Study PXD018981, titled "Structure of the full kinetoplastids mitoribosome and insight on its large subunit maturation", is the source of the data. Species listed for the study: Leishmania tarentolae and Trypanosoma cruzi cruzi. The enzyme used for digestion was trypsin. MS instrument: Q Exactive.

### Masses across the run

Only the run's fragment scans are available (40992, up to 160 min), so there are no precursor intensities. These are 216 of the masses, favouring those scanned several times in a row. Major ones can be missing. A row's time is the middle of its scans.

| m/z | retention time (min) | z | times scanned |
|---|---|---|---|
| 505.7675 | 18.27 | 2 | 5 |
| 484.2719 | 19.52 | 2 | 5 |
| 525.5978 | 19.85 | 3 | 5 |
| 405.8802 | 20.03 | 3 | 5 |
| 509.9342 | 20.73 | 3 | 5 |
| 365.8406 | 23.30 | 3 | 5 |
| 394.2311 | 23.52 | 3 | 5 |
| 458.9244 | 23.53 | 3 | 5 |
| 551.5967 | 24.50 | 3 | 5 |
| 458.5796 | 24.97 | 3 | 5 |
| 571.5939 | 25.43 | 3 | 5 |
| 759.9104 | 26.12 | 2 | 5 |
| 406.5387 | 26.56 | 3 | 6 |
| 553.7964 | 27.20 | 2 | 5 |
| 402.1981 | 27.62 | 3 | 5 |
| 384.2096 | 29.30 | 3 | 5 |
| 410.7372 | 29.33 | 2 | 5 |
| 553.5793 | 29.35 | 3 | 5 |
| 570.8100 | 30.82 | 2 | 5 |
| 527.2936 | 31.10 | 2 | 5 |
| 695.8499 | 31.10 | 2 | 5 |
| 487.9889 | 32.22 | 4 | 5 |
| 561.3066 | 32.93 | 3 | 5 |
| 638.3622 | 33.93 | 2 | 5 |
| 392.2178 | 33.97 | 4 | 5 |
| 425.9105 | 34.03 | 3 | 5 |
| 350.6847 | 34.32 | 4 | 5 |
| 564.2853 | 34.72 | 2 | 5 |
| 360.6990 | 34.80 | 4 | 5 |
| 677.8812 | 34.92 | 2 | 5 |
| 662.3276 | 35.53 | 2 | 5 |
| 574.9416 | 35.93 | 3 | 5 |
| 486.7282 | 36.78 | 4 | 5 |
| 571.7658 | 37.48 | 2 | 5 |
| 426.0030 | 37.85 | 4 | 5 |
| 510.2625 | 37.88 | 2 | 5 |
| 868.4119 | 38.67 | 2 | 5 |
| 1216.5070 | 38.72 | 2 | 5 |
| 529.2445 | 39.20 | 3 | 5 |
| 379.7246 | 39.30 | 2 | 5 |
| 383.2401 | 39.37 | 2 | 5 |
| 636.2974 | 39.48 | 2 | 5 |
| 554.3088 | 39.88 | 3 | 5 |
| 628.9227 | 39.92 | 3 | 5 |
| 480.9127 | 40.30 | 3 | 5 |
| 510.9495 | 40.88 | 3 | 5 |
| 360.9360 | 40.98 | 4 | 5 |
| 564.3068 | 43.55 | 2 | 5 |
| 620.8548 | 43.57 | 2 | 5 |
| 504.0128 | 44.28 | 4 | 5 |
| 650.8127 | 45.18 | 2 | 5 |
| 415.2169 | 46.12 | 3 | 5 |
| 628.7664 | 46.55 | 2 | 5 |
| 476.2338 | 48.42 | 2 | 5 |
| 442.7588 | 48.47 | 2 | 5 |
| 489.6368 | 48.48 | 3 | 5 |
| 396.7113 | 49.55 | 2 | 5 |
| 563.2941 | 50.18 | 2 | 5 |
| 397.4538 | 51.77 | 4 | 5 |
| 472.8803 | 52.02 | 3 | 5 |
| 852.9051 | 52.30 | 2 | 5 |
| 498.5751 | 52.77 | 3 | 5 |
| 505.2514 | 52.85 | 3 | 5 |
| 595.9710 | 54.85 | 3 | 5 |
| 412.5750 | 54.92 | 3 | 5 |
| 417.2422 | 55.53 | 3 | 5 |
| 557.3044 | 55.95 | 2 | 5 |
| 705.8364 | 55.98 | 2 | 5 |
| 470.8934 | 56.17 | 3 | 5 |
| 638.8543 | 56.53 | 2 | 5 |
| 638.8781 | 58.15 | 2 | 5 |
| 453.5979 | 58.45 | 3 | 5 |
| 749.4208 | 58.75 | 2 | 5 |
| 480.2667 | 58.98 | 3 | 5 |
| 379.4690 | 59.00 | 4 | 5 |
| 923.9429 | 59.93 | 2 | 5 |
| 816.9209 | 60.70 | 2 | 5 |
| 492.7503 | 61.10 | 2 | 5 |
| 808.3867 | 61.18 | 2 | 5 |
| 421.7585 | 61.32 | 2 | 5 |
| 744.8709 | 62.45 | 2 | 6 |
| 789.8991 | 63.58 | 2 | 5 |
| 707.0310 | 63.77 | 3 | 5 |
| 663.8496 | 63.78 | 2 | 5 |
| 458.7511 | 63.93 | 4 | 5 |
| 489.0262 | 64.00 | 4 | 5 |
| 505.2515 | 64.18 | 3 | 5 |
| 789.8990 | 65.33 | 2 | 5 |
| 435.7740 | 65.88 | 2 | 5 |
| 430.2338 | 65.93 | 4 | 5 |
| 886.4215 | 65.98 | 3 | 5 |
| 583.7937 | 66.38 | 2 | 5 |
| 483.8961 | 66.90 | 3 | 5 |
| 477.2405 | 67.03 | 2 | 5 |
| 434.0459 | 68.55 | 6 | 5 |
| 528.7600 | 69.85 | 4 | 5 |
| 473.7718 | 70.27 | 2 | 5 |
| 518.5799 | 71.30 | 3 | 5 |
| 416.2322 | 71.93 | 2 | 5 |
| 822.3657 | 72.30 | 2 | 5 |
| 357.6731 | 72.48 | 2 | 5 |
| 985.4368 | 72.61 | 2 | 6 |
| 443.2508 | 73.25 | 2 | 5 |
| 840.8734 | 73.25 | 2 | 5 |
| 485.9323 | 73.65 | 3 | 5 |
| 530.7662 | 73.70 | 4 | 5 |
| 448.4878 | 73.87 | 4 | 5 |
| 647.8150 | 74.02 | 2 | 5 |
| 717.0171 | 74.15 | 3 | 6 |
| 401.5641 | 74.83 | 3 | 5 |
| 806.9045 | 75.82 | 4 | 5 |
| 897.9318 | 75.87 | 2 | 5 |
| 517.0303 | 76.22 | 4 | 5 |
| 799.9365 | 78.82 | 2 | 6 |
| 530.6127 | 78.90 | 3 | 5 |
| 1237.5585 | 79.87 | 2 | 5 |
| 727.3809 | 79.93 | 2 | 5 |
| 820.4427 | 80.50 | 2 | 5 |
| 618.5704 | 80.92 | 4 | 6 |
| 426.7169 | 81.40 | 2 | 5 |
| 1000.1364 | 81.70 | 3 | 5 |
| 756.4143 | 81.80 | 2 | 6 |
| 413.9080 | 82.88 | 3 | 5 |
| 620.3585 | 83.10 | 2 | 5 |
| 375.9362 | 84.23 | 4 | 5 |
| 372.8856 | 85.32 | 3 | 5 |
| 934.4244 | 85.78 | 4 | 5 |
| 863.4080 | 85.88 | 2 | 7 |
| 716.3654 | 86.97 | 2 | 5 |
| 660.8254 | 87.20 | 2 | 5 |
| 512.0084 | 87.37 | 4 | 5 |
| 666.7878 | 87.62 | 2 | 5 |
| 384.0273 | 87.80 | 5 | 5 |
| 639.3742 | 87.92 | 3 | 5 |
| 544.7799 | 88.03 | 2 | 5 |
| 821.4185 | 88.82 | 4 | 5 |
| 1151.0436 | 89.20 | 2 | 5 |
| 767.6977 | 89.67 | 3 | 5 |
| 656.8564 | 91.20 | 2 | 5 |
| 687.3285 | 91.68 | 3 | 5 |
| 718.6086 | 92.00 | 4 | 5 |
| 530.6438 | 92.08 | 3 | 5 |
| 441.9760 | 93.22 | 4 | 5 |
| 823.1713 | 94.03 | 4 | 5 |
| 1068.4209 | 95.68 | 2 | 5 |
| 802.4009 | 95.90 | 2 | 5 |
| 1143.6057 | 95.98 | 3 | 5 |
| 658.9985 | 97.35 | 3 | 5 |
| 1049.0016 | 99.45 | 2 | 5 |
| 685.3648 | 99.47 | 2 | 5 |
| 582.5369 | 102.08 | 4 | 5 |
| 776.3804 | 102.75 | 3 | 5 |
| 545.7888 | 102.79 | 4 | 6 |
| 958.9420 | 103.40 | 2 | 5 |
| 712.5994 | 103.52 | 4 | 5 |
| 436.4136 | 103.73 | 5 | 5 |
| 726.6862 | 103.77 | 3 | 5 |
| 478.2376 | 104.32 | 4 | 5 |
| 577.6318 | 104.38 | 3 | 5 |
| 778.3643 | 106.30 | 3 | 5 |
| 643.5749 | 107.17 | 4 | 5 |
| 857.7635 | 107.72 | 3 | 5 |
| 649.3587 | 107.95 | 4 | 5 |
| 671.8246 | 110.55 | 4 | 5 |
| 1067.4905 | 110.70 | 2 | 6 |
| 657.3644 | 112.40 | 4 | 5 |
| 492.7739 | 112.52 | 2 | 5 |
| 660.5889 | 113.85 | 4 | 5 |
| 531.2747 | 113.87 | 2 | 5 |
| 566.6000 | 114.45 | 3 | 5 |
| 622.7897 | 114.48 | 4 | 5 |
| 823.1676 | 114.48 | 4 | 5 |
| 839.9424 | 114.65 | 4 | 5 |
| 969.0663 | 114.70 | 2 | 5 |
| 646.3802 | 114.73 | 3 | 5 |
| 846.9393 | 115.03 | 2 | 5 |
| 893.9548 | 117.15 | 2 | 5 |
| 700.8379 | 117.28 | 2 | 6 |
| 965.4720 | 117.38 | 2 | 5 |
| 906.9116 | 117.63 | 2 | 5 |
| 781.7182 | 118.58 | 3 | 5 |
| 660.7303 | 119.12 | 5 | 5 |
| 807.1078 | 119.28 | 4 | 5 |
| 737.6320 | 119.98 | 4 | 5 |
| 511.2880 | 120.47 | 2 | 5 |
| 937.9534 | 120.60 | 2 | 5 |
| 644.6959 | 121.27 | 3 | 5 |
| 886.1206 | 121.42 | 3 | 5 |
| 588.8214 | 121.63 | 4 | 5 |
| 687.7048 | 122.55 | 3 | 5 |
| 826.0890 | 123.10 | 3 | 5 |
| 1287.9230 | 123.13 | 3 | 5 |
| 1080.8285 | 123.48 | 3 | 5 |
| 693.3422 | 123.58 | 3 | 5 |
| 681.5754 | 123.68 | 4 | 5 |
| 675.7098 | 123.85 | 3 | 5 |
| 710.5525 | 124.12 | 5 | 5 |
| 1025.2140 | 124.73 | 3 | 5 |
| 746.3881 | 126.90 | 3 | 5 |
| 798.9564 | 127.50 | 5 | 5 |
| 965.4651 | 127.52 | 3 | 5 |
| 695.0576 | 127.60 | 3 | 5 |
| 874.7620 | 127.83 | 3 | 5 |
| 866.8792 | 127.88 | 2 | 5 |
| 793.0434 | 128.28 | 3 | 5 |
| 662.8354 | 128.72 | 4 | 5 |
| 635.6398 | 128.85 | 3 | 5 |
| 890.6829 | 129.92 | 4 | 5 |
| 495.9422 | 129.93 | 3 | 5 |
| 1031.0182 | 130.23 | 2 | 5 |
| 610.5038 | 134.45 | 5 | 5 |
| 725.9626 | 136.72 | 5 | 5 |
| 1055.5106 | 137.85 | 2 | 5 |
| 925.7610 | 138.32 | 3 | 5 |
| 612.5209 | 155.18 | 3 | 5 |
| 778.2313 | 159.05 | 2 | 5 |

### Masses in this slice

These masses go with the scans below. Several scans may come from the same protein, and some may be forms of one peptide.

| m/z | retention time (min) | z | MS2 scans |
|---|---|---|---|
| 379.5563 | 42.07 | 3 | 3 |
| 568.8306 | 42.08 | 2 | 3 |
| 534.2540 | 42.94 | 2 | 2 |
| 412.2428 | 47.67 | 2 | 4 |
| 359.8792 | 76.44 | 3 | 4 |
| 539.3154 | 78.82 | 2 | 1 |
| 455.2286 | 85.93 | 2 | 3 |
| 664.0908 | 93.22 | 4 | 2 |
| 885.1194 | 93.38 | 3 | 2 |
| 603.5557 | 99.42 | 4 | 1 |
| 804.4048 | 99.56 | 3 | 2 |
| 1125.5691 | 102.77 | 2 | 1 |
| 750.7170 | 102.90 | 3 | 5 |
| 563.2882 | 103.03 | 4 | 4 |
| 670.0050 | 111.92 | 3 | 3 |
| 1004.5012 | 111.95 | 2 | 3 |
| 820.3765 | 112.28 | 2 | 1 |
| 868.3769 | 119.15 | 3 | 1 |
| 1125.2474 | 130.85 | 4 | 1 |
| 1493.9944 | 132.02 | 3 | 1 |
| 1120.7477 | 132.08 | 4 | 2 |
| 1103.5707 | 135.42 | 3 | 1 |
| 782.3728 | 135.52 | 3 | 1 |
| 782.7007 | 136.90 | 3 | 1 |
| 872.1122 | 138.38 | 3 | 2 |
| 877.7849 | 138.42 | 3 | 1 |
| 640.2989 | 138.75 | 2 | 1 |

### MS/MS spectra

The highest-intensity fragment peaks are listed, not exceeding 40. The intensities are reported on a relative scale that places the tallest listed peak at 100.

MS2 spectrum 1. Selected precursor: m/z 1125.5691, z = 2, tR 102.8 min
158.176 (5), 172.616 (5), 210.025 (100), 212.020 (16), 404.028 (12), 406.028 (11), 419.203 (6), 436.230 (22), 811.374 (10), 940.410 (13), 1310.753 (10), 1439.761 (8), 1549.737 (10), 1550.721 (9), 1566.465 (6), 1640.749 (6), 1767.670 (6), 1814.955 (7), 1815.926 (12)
Proposed sequence: NKLVRPTLLC(cam)DEPYDFNR
Probability correct: 60%
Runners-up: other, probability 40%
From: Large ribosomal subunit protein uL4m (LtaPh_1112600, A0A640KBE3), if the peptide is right
Annotated peaks: y(3) +FNR = 436.230; y(6) +PYD = 811.374; y(7) +E = 940.410; b(12) = 1439.761; y(3)-NH3 = 419.203

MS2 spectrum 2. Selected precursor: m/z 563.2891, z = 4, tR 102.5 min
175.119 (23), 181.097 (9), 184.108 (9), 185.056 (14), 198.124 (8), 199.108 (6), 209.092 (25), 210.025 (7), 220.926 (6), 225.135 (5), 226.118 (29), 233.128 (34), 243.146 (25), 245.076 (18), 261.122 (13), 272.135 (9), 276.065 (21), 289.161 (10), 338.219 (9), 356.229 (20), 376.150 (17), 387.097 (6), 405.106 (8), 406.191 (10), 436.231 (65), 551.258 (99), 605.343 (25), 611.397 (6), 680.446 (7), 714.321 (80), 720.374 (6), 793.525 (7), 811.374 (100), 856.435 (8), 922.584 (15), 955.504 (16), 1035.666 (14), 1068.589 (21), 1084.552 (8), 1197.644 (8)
Proposed sequence: NKLVRPTLLC(cam)DEPYDFNR
Probability correct: 99%
From: Large ribosomal subunit protein uL4m (LtaPh_1112600, A0A640KBE3)
Annotated peaks: y(1) +R = 175.119; y(2) +N = 289.161; y(3) +F = 436.231; y(4) +D = 551.258; y(5) +Y = 714.321; y(6) +P = 811.374; y(6)++ = 406.191; b(2) +NK = 243.146; b(3) +L = 356.229; b(5) +VR = 611.397; b(8) +PTL = 922.584; b(9) +L = 1035.666; y(2)-NH3 = 272.135; b(2)-H2O = 225.135; b(2)-NH3 = 226.118; b(3)-H2O = 338.219; PT-H2O internal = 181.097; PT internal = 199.108; PY-CO internal = 233.128; DE internal = 245.076; PY internal = 261.122; C(cam)D internal = 276.065; PYD internal = 376.150; C(cam)DE-H2O internal = 387.097; C(cam)DE internal = 405.106

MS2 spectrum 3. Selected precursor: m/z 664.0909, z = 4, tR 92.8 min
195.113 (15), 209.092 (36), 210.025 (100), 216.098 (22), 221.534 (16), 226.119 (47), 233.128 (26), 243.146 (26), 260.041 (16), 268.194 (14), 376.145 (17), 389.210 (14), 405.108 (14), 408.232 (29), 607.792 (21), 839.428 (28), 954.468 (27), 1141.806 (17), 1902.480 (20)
Compared with scan 2, this peptide measures about 403.21 Da heavier. Shared peaks include that scan's b(2). Shifted by that mass, divided by the ion's charge: that scan's y(3) to 839.428 (y(7) here), y(4) to 954.468 (y(8) here), y(6)++ to 607.792 (y(10)++ here).
Proposed sequence: NKLVRPTLLC(cam)DEPYDFNRTSSK
Probability correct: 60%
Runners-up: other, probability 40%
From: Large ribosomal subunit protein uL4m (LtaPh_1112600, A0A640KBE3), if the peptide is right
Annotated peaks: y(7) = 839.428; y(8) +D = 954.468; y(10)++ +PY = 607.792; b(2) +NK = 243.146; b(2)-NH3 = 226.119; C(cam)DE internal = 405.108

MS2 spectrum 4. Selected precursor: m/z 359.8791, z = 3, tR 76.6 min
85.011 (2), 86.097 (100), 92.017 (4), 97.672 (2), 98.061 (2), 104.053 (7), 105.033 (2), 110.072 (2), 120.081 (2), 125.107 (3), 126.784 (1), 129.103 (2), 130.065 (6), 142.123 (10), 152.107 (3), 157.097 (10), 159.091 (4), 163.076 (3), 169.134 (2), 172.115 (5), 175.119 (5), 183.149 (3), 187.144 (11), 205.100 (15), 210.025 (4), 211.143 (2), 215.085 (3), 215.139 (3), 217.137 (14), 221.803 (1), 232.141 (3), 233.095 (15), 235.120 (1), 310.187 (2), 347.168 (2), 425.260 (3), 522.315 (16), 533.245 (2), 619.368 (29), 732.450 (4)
Proposed sequence: LTMLPPHIR
Probability correct: 99%
From: Large ribosomal subunit protein uL4m (LtaPh_1112600, A0A640KBE3)
Annotated peaks: y(1) +R = 175.119; y(3) +HI = 425.260; y(4) +P = 522.315; y(5) +P = 619.368; y(5)++ = 310.187; y(6) +L = 732.450; b(2) +LT = 215.139; a(2) = 187.144; LP-CO internal = 183.149; TM-CO internal = 205.100; LP internal = 211.143; TM-H2O internal = 215.085; TM internal = 233.095; PH internal = 235.120; immonium L/I = 86.097; immonium M = 104.053; immonium H = 110.072

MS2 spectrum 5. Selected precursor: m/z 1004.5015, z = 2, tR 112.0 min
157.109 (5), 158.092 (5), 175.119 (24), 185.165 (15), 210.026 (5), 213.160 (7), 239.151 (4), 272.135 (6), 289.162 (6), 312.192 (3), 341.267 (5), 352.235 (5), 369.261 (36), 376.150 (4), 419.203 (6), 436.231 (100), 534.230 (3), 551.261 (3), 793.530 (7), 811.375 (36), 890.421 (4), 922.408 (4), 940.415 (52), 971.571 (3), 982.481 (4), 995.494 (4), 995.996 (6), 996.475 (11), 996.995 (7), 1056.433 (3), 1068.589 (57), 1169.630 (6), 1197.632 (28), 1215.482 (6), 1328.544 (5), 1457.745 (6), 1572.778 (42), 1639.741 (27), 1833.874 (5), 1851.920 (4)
Compared with scan 2, this peptide measures about 242.14 Da lighter. Recurring here: that scan's y(1), y(2), y(3), y(4) and y(6). Moved by the same mass: scan 2's b(5) to 369.261 (b(3) here), b(9) to 793.530 (b(7) here).
Proposed sequence: LVRPTLLC(cam)DEPYDFNR
Probability correct: 99%
From: Large ribosomal subunit protein uL4m (LtaPh_1112600, A0A640KBE3)
Annotated peaks: y(1) +R = 175.119; y(2) +N = 289.162; y(3) +F = 436.231; y(4) +D = 551.261; y(6) +PY = 811.375; y(7) +E = 940.415; y(9) +C(cam)D = 1215.482; y(13) = 1639.741; b(2) +LV = 213.160; b(3) +R = 369.261; b(7) = 793.530; b(9) +C(cam)D = 1068.589; b(10) +E = 1197.632; b(12) +PY = 1457.745; b(13) +D = 1572.778; b(15) +FN = 1833.874; y(1)-H2O = 157.109; y(1)-NH3 = 158.092; y(2)-NH3 = 272.135; y(3)-NH3 = 419.203; y(4)-NH3 = 534.230; y(7)-H2O = 922.408; b(3)-NH3 = 352.235; a(2) = 185.165; a(3) = 341.267; a(10) = 1169.630; parent-H2O++ = 995.494; parent-NH3++ = 995.996; PTL internal = 312.192; PYD internal = 376.150

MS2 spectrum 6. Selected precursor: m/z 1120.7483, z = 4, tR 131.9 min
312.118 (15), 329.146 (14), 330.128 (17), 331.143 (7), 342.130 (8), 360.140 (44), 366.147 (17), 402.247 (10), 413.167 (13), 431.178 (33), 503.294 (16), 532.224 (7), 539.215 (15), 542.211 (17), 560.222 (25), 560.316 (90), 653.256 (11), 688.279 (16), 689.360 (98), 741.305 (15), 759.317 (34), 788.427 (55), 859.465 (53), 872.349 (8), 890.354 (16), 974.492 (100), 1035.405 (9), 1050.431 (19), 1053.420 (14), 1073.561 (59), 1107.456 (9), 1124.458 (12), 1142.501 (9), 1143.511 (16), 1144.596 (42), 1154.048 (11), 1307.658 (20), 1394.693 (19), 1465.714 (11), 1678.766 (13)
Proposed sequence: TEEAEQAMYAPYYDNPYHPWKDEGEASYAVDAVEGTVQR
Probability correct: 99%
From: Large ribosomal subunit protein uL4m (LtaPh_1112600, A0A640KBE3)
Annotated peaks: y(3) +VQR = 402.247; y(4) +T = 503.294; y(5) +G = 560.316; y(6) +E = 689.360; y(7) +V = 788.427; y(8) +A = 859.465; y(9) +D = 974.492; y(10) +V = 1073.561; y(11) +A = 1144.596; y(12) +Y = 1307.658; y(13) +S = 1394.693; y(21)++ = 1154.048; y(29)++ = 1678.766; b(3) +TEE = 360.140; b(4) +A = 431.178; b(5) +E = 560.222; b(6) +Q = 688.279; b(7) +A = 759.317; b(8) +M = 890.354; b(9) +Y = 1053.420; b(10) +A = 1124.458; b(3)-H2O = 342.130; b(4)-H2O = 413.167; b(5)-H2O = 542.211; b(7)-H2O = 741.305; b(8)-H2O = 872.349; b(9)-H2O = 1035.405; a(5) = 532.224; EEA-H2O internal = 312.118; AEQ internal = 329.146; EEA internal = 330.128; QAM internal = 331.143; AMY internal = 366.147; PYYD internal = 539.215; PYYDN internal = 653.256

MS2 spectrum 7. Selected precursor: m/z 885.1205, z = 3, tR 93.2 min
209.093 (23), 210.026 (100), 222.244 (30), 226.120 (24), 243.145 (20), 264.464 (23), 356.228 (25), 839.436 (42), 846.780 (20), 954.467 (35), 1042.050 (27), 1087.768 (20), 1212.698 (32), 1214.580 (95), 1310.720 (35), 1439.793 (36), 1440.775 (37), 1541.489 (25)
Relative to scan 2, the neutral mass is about 403.21 Da heavier. The peaks in common include scan 2's b(2) and b(3). Shifted by that mass: scan 2's y(3) to 839.436 (y(7) here), y(4) to 954.467 (y(8) here), y(6) to 1214.580 (y(10) here).
Proposed sequence: NKLVRPTLLC(cam)DEPYDFNRTSSK
Probability correct: 90%
From: Large ribosomal subunit protein uL4m (LtaPh_1112600, A0A640KBE3)
Annotated peaks: y(7) = 839.436; y(8) +D = 954.467; y(10) +PY = 1214.580; b(2) +NK = 243.145; b(3) +L = 356.228; b(11) = 1310.720; b(12) +E = 1439.793; b(2)-NH3 = 226.120

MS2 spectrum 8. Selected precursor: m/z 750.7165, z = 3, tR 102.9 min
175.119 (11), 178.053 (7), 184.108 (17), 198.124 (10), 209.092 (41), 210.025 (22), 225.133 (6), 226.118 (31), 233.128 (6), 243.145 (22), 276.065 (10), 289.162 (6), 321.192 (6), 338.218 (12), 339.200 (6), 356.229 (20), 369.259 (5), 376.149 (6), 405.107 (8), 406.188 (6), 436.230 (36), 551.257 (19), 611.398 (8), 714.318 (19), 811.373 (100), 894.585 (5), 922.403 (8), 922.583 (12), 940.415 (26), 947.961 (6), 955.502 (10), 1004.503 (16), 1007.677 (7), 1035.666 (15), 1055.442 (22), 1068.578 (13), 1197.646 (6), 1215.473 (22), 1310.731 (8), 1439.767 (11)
Same neutral mass as scan 2, in a different charge state and at about the same time. The peaks in common include that scan's b(9), y(1), y(2), y(3), y(4), y(5), y(6) and y(6)++.
Proposed sequence: NKLVRPTLLC(cam)DEPYDFNR
Probability correct: 99%
From: Large ribosomal subunit protein uL4m (LtaPh_1112600, A0A640KBE3)
Annotated peaks: y(1) +R = 175.119; y(2) +N = 289.162; y(3) +F = 436.230; y(4) +D = 551.257; y(5) +Y = 714.318; y(6) +P = 811.373; y(6)++ = 406.188; y(7) +E = 940.415; y(8) +D = 1055.442; y(9) +C(cam) = 1215.473; y(15)++ = 947.961; y(16)++ +L = 1004.503; b(2) +NK = 243.145; b(3) +L = 356.229; b(5) +VR = 611.398; b(8) +PTL = 922.583; b(9) +L = 1035.666; b(11) +C(cam)D = 1310.731; b(12) +E = 1439.767; y(7)-H2O = 922.403; b(2)-H2O = 225.133; b(2)-NH3 = 226.118; b(3)-H2O = 338.218; b(3)-NH3 = 339.200; a(8) = 894.585; a(9) = 1007.677; C(cam)D internal = 276.065; LVR internal = 369.259; PYD internal = 376.149; C(cam)DE internal = 405.107

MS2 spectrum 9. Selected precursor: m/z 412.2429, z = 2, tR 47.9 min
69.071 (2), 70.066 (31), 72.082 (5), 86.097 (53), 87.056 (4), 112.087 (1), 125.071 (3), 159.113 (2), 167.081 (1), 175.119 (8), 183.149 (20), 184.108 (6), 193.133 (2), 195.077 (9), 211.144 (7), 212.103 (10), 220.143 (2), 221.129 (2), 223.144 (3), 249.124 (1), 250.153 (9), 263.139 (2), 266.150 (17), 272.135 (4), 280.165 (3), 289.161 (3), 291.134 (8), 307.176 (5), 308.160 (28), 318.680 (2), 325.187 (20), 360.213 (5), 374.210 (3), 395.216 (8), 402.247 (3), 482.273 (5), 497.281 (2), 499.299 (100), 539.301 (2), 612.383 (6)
Proposed sequence: NPIPINR
Probability correct: 99%
From: Large ribosomal subunit protein uL4m (LtaPh_1112600, A0A640KBE3)
Annotated peaks: y(1) +R = 175.119; y(2) +N = 289.161; y(3) +I = 402.247; y(4) +P = 499.299; y(4)++ = 250.153; y(5) +I = 612.383; b(2) +NP = 212.103; b(3) +I = 325.187; y(2)-NH3 = 272.135; y(4)-NH3 = 482.273; b(2)-NH3 = 195.077; b(3)-H2O = 307.176; b(3)-NH3 = 308.160; a(1) = 87.056; a(2) = 184.108; PI-CO internal = 183.149; PI internal = 211.144; immonium P = 70.066; immonium L/I = 86.097; immonium R-NH3 = 112.087

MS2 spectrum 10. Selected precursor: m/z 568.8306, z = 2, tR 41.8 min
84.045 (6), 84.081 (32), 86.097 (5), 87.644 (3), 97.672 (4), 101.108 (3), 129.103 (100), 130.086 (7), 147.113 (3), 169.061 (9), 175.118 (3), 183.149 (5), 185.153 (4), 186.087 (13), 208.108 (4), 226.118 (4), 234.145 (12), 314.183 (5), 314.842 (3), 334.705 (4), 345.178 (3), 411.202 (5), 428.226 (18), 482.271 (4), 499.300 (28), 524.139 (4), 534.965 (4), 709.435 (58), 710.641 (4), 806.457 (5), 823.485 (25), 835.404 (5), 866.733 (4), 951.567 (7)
Proposed sequence: GQKNPIPINR
Probability correct: 99%
From: Large ribosomal subunit protein uL4m (LtaPh_1112600, A0A640KBE3)
Annotated peaks: y(1) +R = 175.118; y(4) +PIN = 499.300; y(6) +PI = 709.435; y(7) +N = 823.485; y(8) +K = 951.567; b(2) +GQ = 186.087; b(3) +K = 314.183; b(4) +N = 428.226; y(4)-NH3 = 482.271; y(7)-NH3 = 806.457; b(2)-NH3 = 169.061; b(4)-NH3 = 411.202; immonium Q-NH3 = 84.045; immonium K-NH3 = 84.081; immonium L/I = 86.097; immonium K = 101.108

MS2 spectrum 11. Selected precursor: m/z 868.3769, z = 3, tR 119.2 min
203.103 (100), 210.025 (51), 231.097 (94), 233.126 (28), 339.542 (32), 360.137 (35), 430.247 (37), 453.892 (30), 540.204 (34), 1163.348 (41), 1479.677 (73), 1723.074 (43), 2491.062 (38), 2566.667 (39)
Proposed sequence: TEEAEQAMYAPYYDNPYHPWK
Probability correct: 60%
Runners-up: other, probability 40%
From: Large ribosomal subunit protein uL4m (LtaPh_1112600, A0A640KBE3), if the peptide is right
Annotated peaks: y(3) +PWK = 430.247; y(11) = 1479.677; b(2) +TE = 231.097; b(3) +E = 360.137; a(2) = 203.103

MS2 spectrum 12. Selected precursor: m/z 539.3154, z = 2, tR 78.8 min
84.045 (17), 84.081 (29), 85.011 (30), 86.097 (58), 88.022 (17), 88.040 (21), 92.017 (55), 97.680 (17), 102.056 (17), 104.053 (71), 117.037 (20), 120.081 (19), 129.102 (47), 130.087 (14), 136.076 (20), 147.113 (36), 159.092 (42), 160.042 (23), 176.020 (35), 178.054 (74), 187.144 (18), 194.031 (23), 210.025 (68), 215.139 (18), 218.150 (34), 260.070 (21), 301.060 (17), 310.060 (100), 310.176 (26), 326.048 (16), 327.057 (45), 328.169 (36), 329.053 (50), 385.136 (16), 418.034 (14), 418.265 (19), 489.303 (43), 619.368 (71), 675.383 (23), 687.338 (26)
Proposed sequence: LTMLPPHIR
Probability correct: 90%
From: Large ribosomal subunit protein uL4m (LtaPh_1112600, A0A640KBE3)
Annotated peaks: y(5) = 619.368; b(2) +LT = 215.139; b(3)-H2O = 328.169; a(2) = 187.144; immonium L/I = 86.097; immonium M = 104.053

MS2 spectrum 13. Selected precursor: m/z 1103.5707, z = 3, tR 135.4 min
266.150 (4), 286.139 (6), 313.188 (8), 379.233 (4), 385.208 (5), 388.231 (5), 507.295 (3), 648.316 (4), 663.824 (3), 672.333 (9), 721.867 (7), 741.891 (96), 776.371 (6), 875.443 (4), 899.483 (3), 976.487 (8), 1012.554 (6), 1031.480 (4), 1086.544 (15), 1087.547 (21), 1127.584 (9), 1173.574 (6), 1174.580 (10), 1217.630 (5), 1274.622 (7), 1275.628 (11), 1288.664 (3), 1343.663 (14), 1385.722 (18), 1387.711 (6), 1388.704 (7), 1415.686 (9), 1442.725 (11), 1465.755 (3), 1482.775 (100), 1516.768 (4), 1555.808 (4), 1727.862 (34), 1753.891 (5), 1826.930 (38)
Proposed sequence: AQLPERGFLDSEVLGDVPPALQTVQMEAAAR
Probability correct: 99%
From: Large ribosomal subunit protein uL4m (LtaPh_1112600, A0A640KBE3)
Annotated peaks: y(4) = 388.231; y(6) +ME = 648.316; y(7) +Q = 776.371; y(8) +V = 875.443; y(9) +T = 976.487; y(11) +LQ = 1217.630; y(12) +A = 1288.664; y(13) +P = 1385.722; y(14) +P = 1482.775; y(14)++ = 741.891; y(17) +GDV = 1753.891; b(3) +AQL = 313.188; b(9) = 1012.554; b(10) +D = 1127.584; b(12) +SE = 1343.663; b(12)++ = 672.333; b(13) +V = 1442.725; b(13)++ = 721.867; b(14) +L = 1555.808; b(16) +GD = 1727.862; b(17) +V = 1826.930; y(10)-H2O = 1086.544; y(14)-NH3 = 1465.755; b(12)-NH3++ = 663.824; b(26)-H2O++ = 1387.711; PPA internal = 266.150; LGD internal = 286.139; PPAL internal = 379.233; VLGD internal = 385.208; PPALQ internal = 507.295

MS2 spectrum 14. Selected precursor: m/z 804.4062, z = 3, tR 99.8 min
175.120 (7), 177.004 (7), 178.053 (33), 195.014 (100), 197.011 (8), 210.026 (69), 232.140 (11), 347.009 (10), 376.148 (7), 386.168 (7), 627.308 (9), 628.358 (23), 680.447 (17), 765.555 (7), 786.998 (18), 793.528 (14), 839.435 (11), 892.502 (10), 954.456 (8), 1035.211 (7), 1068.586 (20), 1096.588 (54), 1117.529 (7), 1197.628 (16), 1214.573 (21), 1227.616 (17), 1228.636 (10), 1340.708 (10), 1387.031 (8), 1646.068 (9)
Against scan 7, this peptide measures about 242.14 Da lighter. Shared peaks include scan 7's y(7), y(8) and y(10). Moved by the same mass: that scan's b(11) to 1068.586 (b(9) here), b(12) to 1197.628 (b(10) here).
Proposed sequence: LVRPTLLC(cam)DEPYDFNRTSSK
Probability correct: 90%
From: Large ribosomal subunit protein uL4m (LtaPh_1112600, A0A640KBE3)
Annotated peaks: y(7) = 839.435; y(8) +D = 954.456; y(9) +Y = 1117.529; y(10) +P = 1214.573; b(6) = 680.447; b(7) +L = 793.528; b(9) +C(cam)D = 1068.586; b(10) +E = 1197.628; PYD internal = 376.148

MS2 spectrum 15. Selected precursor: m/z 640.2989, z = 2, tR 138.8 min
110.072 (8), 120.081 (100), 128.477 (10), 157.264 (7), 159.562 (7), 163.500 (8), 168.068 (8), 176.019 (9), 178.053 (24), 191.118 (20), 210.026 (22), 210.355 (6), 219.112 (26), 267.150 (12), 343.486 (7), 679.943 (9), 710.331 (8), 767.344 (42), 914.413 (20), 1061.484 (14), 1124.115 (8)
Proposed sequence: AFFFGSFFN(-nh3)GR
Probability correct: 35%
Runners-up: other, probability 65%
From: Large ribosomal subunit protein uL4m (LtaPh_1112600, A0A640KBE3), if the peptide is right
Annotated peaks: y(6) = 710.331; y(7) +G = 767.344; y(8) +F = 914.413; y(9) +F = 1061.484; b(2) +AF = 219.112; a(2) = 191.118; immonium F = 120.081

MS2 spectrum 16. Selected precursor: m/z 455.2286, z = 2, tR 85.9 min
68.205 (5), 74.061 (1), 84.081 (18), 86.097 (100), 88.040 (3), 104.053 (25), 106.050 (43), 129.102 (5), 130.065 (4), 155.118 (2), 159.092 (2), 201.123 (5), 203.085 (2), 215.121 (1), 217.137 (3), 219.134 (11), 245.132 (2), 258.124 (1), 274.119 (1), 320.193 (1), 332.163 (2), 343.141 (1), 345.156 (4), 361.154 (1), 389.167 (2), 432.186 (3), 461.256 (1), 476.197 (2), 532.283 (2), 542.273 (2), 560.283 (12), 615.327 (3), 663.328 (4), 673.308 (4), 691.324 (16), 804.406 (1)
Proposed sequence: KSSWAMLS
Probability correct: 90%
From: Large ribosomal subunit protein uL4m (LtaPh_1112600, A0A640KBE3)
Annotated peaks: y(1) +S = 106.050; y(2) +L = 219.134; b(5) = 560.283; b(6) +M = 691.324; b(7) +L = 804.406; y(1)-H2O = 88.040; y(2)-H2O = 201.123; y(3)-H2O = 332.163; b(5)-H2O = 542.273; b(6)-H2O = 673.308; a(6) = 663.328; AM internal = 203.085; ML-CO internal = 217.137; ML internal = 245.132; WA internal = 258.124; SW internal = 274.119; SSW-H2O internal = 343.141; SWA internal = 345.156; SSW internal = 361.154; WAM internal = 389.167; SSWA internal = 432.186; SWAM internal = 476.197; immonium K-NH3 = 84.081; immonium L/I = 86.097; immonium M = 104.053; immonium W = 159.092

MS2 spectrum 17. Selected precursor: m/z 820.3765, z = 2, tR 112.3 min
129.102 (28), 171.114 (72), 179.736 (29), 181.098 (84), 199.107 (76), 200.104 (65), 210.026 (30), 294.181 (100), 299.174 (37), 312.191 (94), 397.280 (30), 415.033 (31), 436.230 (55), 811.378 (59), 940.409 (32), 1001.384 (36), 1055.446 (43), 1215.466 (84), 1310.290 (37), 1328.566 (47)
Against scan 5, the neutral mass is about 368.25 Da lighter. Shared peaks include that scan's y(3), y(6), y(7) and y(9).
Proposed sequence: PTLLC(cam)DEPYDFNR
Probability correct: 99%
From: Large ribosomal subunit protein uL4m (LtaPh_1112600, A0A640KBE3)
Annotated peaks: y(3) +FNR = 436.230; y(6) +PYD = 811.378; y(7) +E = 940.409; y(8) +D = 1055.446; y(9) +C(cam) = 1215.466; y(10) +L = 1328.566; b(2) +PT = 199.107; b(3) +L = 312.191; b(2)-H2O = 181.098; b(3)-H2O = 294.181; a(2) = 171.114

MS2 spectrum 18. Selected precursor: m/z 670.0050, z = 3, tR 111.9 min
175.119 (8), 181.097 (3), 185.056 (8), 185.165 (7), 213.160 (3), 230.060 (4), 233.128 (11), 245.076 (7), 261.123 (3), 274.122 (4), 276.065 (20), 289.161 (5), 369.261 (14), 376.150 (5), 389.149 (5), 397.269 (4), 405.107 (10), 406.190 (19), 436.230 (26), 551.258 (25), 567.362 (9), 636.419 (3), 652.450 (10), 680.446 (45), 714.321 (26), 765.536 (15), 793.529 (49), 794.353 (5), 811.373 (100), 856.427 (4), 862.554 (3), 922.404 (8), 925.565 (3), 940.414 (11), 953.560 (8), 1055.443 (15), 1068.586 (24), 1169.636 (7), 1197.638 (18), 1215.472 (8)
Same neutral mass as scan 5, at another charge and at about the same time. The peaks in common include that scan's b(10), y(1), y(2), y(3), y(4), y(6), y(7) and y(9).
Proposed sequence: LVRPTLLC(cam)DEPYDFNR
Probability correct: 99%
From: Large ribosomal subunit protein uL4m (LtaPh_1112600, A0A640KBE3)
Annotated peaks: y(1) +R = 175.119; y(2) +N = 289.161; y(3) +F = 436.230; y(4) +D = 551.258; y(5) +Y = 714.321; y(6) +P = 811.373; y(6)++ = 406.190; y(7) +E = 940.414; y(8) +D = 1055.443; y(9) +C(cam) = 1215.472; b(2) +LV = 213.160; b(3) +R = 369.261; b(5) +PT = 567.362; b(6) +L = 680.446; b(7) +L = 793.529; b(7)++ = 397.269; b(8) +C(cam) = 953.560; b(9) +D = 1068.586; b(10) +E = 1197.638; y(6)-NH3 = 794.353; y(7)-H2O = 922.404; a(2) = 185.165; a(6) = 652.450; a(7) = 765.536; a(8) = 925.565; a(10) = 1169.636; PY-CO internal = 233.128; DE internal = 245.076; PY internal = 261.123; LC(cam) internal = 274.122; C(cam)D internal = 276.065; PYD internal = 376.150; LC(cam)D internal = 389.149; C(cam)DE internal = 405.107

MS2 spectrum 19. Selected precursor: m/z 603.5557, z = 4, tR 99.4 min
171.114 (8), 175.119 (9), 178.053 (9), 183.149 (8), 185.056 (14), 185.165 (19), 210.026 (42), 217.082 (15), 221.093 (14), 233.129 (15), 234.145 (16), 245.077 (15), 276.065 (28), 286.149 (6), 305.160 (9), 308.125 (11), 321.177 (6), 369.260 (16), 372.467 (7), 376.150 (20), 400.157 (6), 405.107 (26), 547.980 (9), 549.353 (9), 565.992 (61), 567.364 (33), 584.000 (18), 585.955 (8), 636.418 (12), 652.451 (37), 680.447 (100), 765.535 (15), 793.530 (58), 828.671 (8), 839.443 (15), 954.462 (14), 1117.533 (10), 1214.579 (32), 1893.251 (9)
The same neutral mass as scan 14, at another charge and at about the same time. Shared peaks include scan 14's b(6), b(7), y(7), y(8), y(9) and y(10).
Proposed sequence: LVRPTLLC(cam)DEPYDFNRTSSK
Probability correct: 99%
From: Large ribosomal subunit protein uL4m (LtaPh_1112600, A0A640KBE3)
Annotated peaks: y(2) +SK = 234.145; y(3) +S = 321.177; y(7) = 839.443; y(8) +D = 954.462; y(9) +Y = 1117.533; y(10) +P = 1214.579; b(3) +LVR = 369.260; b(5) +PT = 567.364; b(6) +L = 680.447; b(7) +L = 793.530; b(5)-H2O = 549.353; a(2) = 185.165; a(6) = 652.451; a(7) = 765.535; DE-CO internal = 217.082; DE internal = 245.077; C(cam)D internal = 276.065; PYD internal = 376.150; C(cam)DE internal = 405.107

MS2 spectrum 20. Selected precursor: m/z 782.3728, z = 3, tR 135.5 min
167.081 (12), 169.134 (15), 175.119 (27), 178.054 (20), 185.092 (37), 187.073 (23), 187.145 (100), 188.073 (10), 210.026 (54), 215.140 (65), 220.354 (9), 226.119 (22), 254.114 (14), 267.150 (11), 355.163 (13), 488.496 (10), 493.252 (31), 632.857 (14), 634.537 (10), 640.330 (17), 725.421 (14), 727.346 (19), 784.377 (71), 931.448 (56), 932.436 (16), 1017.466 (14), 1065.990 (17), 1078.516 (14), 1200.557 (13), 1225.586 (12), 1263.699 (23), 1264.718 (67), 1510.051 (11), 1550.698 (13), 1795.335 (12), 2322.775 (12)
Proposed sequence: LTPSSEYDRAFFFGSFFNGR
Probability correct: 99%
From: Large ribosomal subunit protein uL4m (LtaPh_1112600, A0A640KBE3)
Annotated peaks: y(1) +R = 175.119; y(4) +FNG = 493.252; y(5) +F = 640.330; y(7) +GS = 784.377; y(8) +F = 931.448; y(9) +F = 1078.516; y(10) +F = 1225.586; y(17)++ = 1017.466; y(18)++ +P = 1065.990; b(2) +LT = 215.140; a(2) = 187.145; PS-H2O internal = 167.081; PS internal = 185.092

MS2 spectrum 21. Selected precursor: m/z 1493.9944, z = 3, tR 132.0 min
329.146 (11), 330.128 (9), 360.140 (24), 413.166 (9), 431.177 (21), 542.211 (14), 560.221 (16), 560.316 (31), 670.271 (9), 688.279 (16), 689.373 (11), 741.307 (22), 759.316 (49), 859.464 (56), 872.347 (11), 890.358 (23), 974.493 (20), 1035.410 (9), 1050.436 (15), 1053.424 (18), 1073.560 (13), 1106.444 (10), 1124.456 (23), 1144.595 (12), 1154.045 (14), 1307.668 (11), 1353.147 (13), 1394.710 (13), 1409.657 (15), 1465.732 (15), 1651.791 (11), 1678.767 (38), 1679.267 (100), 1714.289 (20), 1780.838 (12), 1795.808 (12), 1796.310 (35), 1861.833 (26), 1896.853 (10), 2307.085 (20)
The same neutral mass as scan 6, in a different charge state and at about the same time. Shared peaks include scan 6's y(5), y(8), y(9), y(10), y(11), y(12), y(21)++ and y(29)++.
Proposed sequence: TEEAEQAMYAPYYDNPYHPWKDEGEASYAVDAVEGTVQR
Probability correct: 99%
From: Large ribosomal subunit protein uL4m (LtaPh_1112600, A0A640KBE3)
Annotated peaks: y(5) = 560.316; y(8) +AVE = 859.464; y(9) +D = 974.493; y(10) +V = 1073.560; y(11) +A = 1144.595; y(12) +Y = 1307.668; y(14) +AS = 1465.732; y(16) +GE = 1651.791; y(17) +E = 1780.838; y(21) = 2307.085; y(21)++ = 1154.045; y(25)++ = 1409.657; y(29)++ = 1678.767; y(30)++ +A = 1714.289; y(31)++ +Y = 1795.808; y(33)++ +AM = 1896.853; b(3) +TEE = 360.140; b(4) +A = 431.177; b(5) +E = 560.221; b(6) +Q = 688.279; b(7) +A = 759.316; b(8) +M = 890.358; b(9) +Y = 1053.424; b(10) +A = 1124.456; b(4)-H2O = 413.166; b(5)-H2O = 542.211; b(6)-H2O = 670.271; b(7)-H2O = 741.307; b(8)-H2O = 872.347; b(9)-H2O = 1035.410; b(10)-H2O = 1106.444; AEQ internal = 329.146; EEA internal = 330.128; y(29)++ isotope = 1679.267; y(31)++ isotope = 1796.310

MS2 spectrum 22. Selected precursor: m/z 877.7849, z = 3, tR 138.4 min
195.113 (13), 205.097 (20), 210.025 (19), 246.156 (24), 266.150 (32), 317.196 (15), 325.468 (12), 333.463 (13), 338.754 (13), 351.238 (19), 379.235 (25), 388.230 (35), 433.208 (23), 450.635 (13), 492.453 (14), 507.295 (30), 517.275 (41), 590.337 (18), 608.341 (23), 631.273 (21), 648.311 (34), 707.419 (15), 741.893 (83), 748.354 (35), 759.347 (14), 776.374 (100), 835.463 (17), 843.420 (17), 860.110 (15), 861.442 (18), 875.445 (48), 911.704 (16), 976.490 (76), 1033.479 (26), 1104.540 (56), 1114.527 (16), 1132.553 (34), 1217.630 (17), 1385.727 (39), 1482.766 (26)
Proposed sequence: GFLDSEVLGDVP(ox)PALQTVQMEAAAR isolated at M+1
Probability correct: 80%
Runners-up: GFLDSEVLGDVPP(ox)ALQTVQMEAAAR isolated at M+1, probability 5%
From: Large ribosomal subunit protein uL4m (LtaPh_1112600, A0A640KBE3)
Annotated peaks (first sequence): y(2) +AR = 246.156; y(3) +A = 317.196; y(4) +A = 388.230; y(5) +E = 517.275; y(6) +M = 648.311; y(7) +Q = 776.374; y(8) +V = 875.445; y(9) +T = 976.490; y(10) +Q = 1104.540; y(11) +L = 1217.630; y(13) +PA = 1385.727; b(2) +GF = 205.097; b(4) +LD = 433.208; b(7) +SEV = 748.354; b(8) +L = 861.442; b(10) +GD = 1033.479; b(11) +V = 1132.553; y(7)-NH3 = 759.347; b(6)-H2O = 631.273; b(8)-H2O = 843.420; b(11)-H2O = 1114.527

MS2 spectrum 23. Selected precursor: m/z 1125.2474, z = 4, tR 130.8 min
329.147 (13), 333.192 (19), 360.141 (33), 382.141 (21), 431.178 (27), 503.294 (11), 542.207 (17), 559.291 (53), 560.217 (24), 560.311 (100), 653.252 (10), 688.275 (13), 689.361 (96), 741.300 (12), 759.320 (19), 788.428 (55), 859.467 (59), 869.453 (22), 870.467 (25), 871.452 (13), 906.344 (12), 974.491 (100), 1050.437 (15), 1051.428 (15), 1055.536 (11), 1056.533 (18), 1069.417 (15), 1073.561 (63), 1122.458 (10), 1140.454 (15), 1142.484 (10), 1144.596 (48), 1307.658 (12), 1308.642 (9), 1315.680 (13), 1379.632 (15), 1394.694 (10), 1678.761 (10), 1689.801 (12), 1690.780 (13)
Proposed sequence: TEEAEQAM(ox)YAPYYDNPYHPWKDEGEASYAVDAVEGTVQR isolated at M+2
Probability correct: 90%
From: Large ribosomal subunit protein uL4m (LtaPh_1112600, A0A640KBE3)
Annotated peaks: y(4) = 503.294; y(5) +G = 560.311; y(6) +E = 689.361; y(7) +V = 788.428; y(8) +A = 859.467; y(9) +D = 974.491; y(10) +V = 1073.561; y(11) +A = 1144.596; y(12) +Y = 1307.658; y(13) +S = 1394.694; y(29)++ = 1678.761; b(3) +TEE = 360.141; b(4) +A = 431.178; b(5) +E = 560.217; b(6) +Q = 688.275; b(7) +A = 759.320; b(8) +M(ox) = 906.344; b(9) +Y = 1069.417; b(10) +A = 1140.454; y(10)-NH3 = 1056.533; b(5)-H2O = 542.207; b(7)-H2O = 741.300; AEQ internal = 329.147; AM(ox)Y internal = 382.141

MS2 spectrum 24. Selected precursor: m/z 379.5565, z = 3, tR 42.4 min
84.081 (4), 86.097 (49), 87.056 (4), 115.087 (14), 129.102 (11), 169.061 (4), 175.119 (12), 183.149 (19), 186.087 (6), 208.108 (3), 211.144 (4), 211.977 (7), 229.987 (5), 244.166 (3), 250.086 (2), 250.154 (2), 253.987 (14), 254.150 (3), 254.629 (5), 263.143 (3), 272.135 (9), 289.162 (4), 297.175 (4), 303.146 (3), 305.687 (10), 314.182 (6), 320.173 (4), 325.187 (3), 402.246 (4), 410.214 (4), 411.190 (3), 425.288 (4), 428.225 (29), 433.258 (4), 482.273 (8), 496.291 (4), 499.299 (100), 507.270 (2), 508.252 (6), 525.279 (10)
Same neutral mass as scan 10, in a different charge state. Shared peaks include that scan's b(2), b(3), b(4), y(1) and y(4).
Proposed sequence: GQKNPIPINR
Probability correct: 99%
From: Large ribosomal subunit protein uL4m (LtaPh_1112600, A0A640KBE3)
Annotated peaks: y(1) +R = 175.119; y(2) +N = 289.162; y(3) +I = 402.246; y(4) +P = 499.299; y(4)++ = 250.154; b(2) +GQ = 186.087; b(3) +K = 314.182; b(4) +N = 428.225; b(5) +P = 525.279; b(5)++ = 263.143; y(2)-NH3 = 272.135; y(4)-NH3 = 482.273; b(2)-NH3 = 169.061; b(4)-H2O = 410.214; b(5)-H2O = 507.270; b(5)-NH3 = 508.252; b(5)-NH3++ = 254.629; PI-CO internal = 183.149; PI internal = 211.144; NPI internal = 325.187; immonium K-NH3 = 84.081; immonium L/I = 86.097; immonium N = 87.056

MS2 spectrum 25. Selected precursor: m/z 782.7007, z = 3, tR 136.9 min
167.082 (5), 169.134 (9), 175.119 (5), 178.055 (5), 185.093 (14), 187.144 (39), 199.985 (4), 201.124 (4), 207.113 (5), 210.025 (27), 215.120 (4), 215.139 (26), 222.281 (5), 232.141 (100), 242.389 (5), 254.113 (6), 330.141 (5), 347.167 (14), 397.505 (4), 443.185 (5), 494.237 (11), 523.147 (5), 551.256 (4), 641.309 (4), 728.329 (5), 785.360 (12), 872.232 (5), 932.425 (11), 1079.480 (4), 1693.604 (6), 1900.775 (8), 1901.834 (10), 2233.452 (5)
Relative to scan 20, the neutral mass is about 0.98 Da heavier. The peaks in common include that scan's b(2) and y(1). Moved by the same mass: scan 20's y(4) to 494.237, y(5) to 641.309, y(7) to 785.360, y(8) to 932.425.
Proposed sequence: LTPSSEYDRAFFFGSFFN(deam)GR
Probability correct: 99%
From: Large ribosomal subunit protein uL4m (LtaPh_1112600, A0A640KBE3)
Annotated peaks: y(1) +R = 175.119; y(2) +G = 232.141; y(3) +N(deam) = 347.167; y(4) +F = 494.237; y(5) +F = 641.309; y(6) +S = 728.329; y(7) +G = 785.360; y(8) +F = 932.425; b(2) +LT = 215.139; y(3)-NH3 = 330.141; a(2) = 187.144; PS-H2O internal = 167.082; PS internal = 185.093

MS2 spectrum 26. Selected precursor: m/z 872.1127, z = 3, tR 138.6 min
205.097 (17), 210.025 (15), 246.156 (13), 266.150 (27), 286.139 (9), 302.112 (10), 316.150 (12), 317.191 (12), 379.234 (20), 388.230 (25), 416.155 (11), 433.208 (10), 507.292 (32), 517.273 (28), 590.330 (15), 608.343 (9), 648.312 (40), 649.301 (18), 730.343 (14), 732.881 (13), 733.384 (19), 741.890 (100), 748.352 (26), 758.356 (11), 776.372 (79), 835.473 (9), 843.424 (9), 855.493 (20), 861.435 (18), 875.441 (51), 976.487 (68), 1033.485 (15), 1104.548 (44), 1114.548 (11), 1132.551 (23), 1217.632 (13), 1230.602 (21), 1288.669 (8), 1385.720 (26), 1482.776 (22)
Relative to scan 13, this peptide measures about 694.37 Da lighter. Shared peaks include that scan's y(7), y(8), y(9), y(11), y(12), y(13), y(14) and y(14)++. Shifted by that mass: that scan's b(10) to 433.208 (b(4) here), b(13) to 748.352 (b(7) here), b(14) to 861.435 (b(8) here), b(16) to 1033.485 (b(10) here), b(17) to 1132.551 (b(11) here).
Proposed sequence: GFLDSEVLGDVPPALQTVQMEAAAR
Probability correct: 99%
From: Large ribosomal subunit protein uL4m (LtaPh_1112600, A0A640KBE3)
Annotated peaks: y(2) +AR = 246.156; y(3) +A = 317.191; y(4) +A = 388.230; y(5) +E = 517.273; y(6) +M = 648.312; y(7) +Q = 776.372; y(8) +V = 875.441; y(9) +T = 976.487; y(10) +Q = 1104.548; y(11) +L = 1217.632; y(12) +A = 1288.669; y(13) +P = 1385.720; y(14) +P = 1482.776; y(14)++ = 741.890; b(2) +GF = 205.097; b(4) +LD = 433.208; b(7) +SEV = 748.352; b(8) +L = 861.435; b(10) +GD = 1033.485; b(11) +V = 1132.551; y(6)-NH3++ = 316.150; y(7)-H2O = 758.356; y(14)-H2O++ = 732.881; y(14)-NH3++ = 733.384; b(7)-H2O = 730.343; b(8)-H2O = 843.424; b(11)-H2O = 1114.548; PPA internal = 266.150; LGD internal = 286.139; PPAL internal = 379.234; PPALQ internal = 507.292; PPALQT internal = 608.343

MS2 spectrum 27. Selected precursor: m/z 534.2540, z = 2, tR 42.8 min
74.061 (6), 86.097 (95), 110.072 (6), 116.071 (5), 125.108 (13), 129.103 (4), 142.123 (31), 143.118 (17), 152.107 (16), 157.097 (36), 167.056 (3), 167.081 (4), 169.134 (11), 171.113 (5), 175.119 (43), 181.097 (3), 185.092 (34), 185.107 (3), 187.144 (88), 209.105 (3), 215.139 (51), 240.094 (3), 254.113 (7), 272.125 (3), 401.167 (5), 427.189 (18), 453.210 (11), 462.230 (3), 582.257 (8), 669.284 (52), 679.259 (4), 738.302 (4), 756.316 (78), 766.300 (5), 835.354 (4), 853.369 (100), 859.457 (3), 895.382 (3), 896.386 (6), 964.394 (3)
Relative to scan 20, the neutral mass is about 1277.60 Da lighter. Recurring here: scan 20's b(2) and y(1). Shifted by that mass, divided by the ion's charge: that scan's y(18)++ to 427.189 (y(7)++ here).
Proposed sequence: LTPSSEYDR
Probability correct: 99%
From: Large ribosomal subunit protein uL4m (LtaPh_1112600, A0A640KBE3)
Annotated peaks: y(1) +R = 175.119; y(3) +YD = 453.210; y(4) +E = 582.257; y(5) +S = 669.284; y(6) +S = 756.316; y(7) +P = 853.369; y(7)++ = 427.189; b(2) +LT = 215.139; y(6)-H2O = 738.302; y(7)-H2O = 835.354; a(2) = 187.144; PS-CO internal = 157.097; PS-H2O internal = 167.081; PS internal = 185.092; PSS-H2O internal = 254.113; PSS internal = 272.125; PSSE internal = 401.167; PSSEYD internal = 679.259; immonium T = 74.061; immonium L/I = 86.097

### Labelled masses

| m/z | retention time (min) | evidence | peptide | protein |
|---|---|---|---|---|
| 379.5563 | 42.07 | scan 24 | GQKNPIPINR | Large ribosomal subunit protein uL4m (A0A640KBE3) |
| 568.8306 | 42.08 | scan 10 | GQKNPIPINR | Large ribosomal subunit protein uL4m (A0A640KBE3) |
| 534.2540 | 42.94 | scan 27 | LTPSSEYDR | Large ribosomal subunit protein uL4m (A0A640KBE3) |
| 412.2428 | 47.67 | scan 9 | NPIPINR | Large ribosomal subunit protein uL4m (A0A640KBE3) |
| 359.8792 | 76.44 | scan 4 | LTMLPPHIR | Large ribosomal subunit protein uL4m (A0A640KBE3) |
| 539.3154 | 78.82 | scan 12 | LTMLPPHIR | Large ribosomal subunit protein uL4m (A0A640KBE3) |
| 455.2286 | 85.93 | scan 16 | KSSWAMLS | Large ribosomal subunit protein uL4m (A0A640KBE3) |
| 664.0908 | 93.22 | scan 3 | NKLVRPTLLC(cam)DEPYDFNRTSSK (uncertain) | Large ribosomal subunit protein uL4m (A0A640KBE3), if the peptide is right |
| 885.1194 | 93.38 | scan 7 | NKLVRPTLLC(cam)DEPYDFNRTSSK | Large ribosomal subunit protein uL4m (A0A640KBE3) |
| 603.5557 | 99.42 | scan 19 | LVRPTLLC(cam)DEPYDFNRTSSK | Large ribosomal subunit protein uL4m (A0A640KBE3) |
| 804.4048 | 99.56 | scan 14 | LVRPTLLC(cam)DEPYDFNRTSSK | Large ribosomal subunit protein uL4m (A0A640KBE3) |
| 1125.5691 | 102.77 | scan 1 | NKLVRPTLLC(cam)DEPYDFNR (uncertain) | Large ribosomal subunit protein uL4m (A0A640KBE3), if the peptide is right |
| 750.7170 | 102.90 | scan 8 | NKLVRPTLLC(cam)DEPYDFNR | Large ribosomal subunit protein uL4m (A0A640KBE3) |
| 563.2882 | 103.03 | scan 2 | NKLVRPTLLC(cam)DEPYDFNR | Large ribosomal subunit protein uL4m (A0A640KBE3) |
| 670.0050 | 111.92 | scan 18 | LVRPTLLC(cam)DEPYDFNR | Large ribosomal subunit protein uL4m (A0A640KBE3) |
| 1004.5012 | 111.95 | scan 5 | LVRPTLLC(cam)DEPYDFNR | Large ribosomal subunit protein uL4m (A0A640KBE3) |
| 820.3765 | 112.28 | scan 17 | PTLLC(cam)DEPYDFNR | Large ribosomal subunit protein uL4m (A0A640KBE3) |
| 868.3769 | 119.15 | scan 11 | TEEAEQAMYAPYYDNPYHPWK (uncertain) | Large ribosomal subunit protein uL4m (A0A640KBE3), if the peptide is right |
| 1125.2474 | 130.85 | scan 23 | TEEAEQAM(ox)YAPYYDNPYHPWKDEGEASYAVDAVEGTVQR isolated at M+2 | Large ribosomal subunit protein uL4m (A0A640KBE3) |
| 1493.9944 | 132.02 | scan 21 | TEEAEQAMYAPYYDNPYHPWKDEGEASYAVDAVEGTVQR | Large ribosomal subunit protein uL4m (A0A640KBE3) |
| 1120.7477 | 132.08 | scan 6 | TEEAEQAMYAPYYDNPYHPWKDEGEASYAVDAVEGTVQR | Large ribosomal subunit protein uL4m (A0A640KBE3) |
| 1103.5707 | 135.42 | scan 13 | AQLPERGFLDSEVLGDVPPALQTVQMEAAAR | Large ribosomal subunit protein uL4m (A0A640KBE3) |
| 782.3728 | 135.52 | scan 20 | LTPSSEYDRAFFFGSFFNGR | Large ribosomal subunit protein uL4m (A0A640KBE3) |
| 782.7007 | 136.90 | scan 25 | LTPSSEYDRAFFFGSFFN(deam)GR | Large ribosomal subunit protein uL4m (A0A640KBE3) |
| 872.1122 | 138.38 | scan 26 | GFLDSEVLGDVPPALQTVQMEAAAR | Large ribosomal subunit protein uL4m (A0A640KBE3) |
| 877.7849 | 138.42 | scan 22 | GFLDSEVLGDVP(ox)PALQTVQMEAAAR isolated at M+1 (site uncertain) | Large ribosomal subunit protein uL4m (A0A640KBE3) |
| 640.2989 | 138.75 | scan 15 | AFFFGSFFN(-nh3)GR (only a guess) | Large ribosomal subunit protein uL4m (A0A640KBE3), if the peptide is right |

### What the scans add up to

- Scans 2, 4, 5, 6, 7, 8, 9, 10, 12, 13, 14, 16, 17, 18, 19, 20, 21, 22, 23, 24, 25, 26 and 27: 14 peptides of Large ribosomal subunit protein uL4m (LtaPh_1112600, A0A640KBE3). These scans cover residues 278-319, 327-336, 367-445 and 451-458 of its 458 residues. Scans 1, 3, 11 and 15 may belong here too.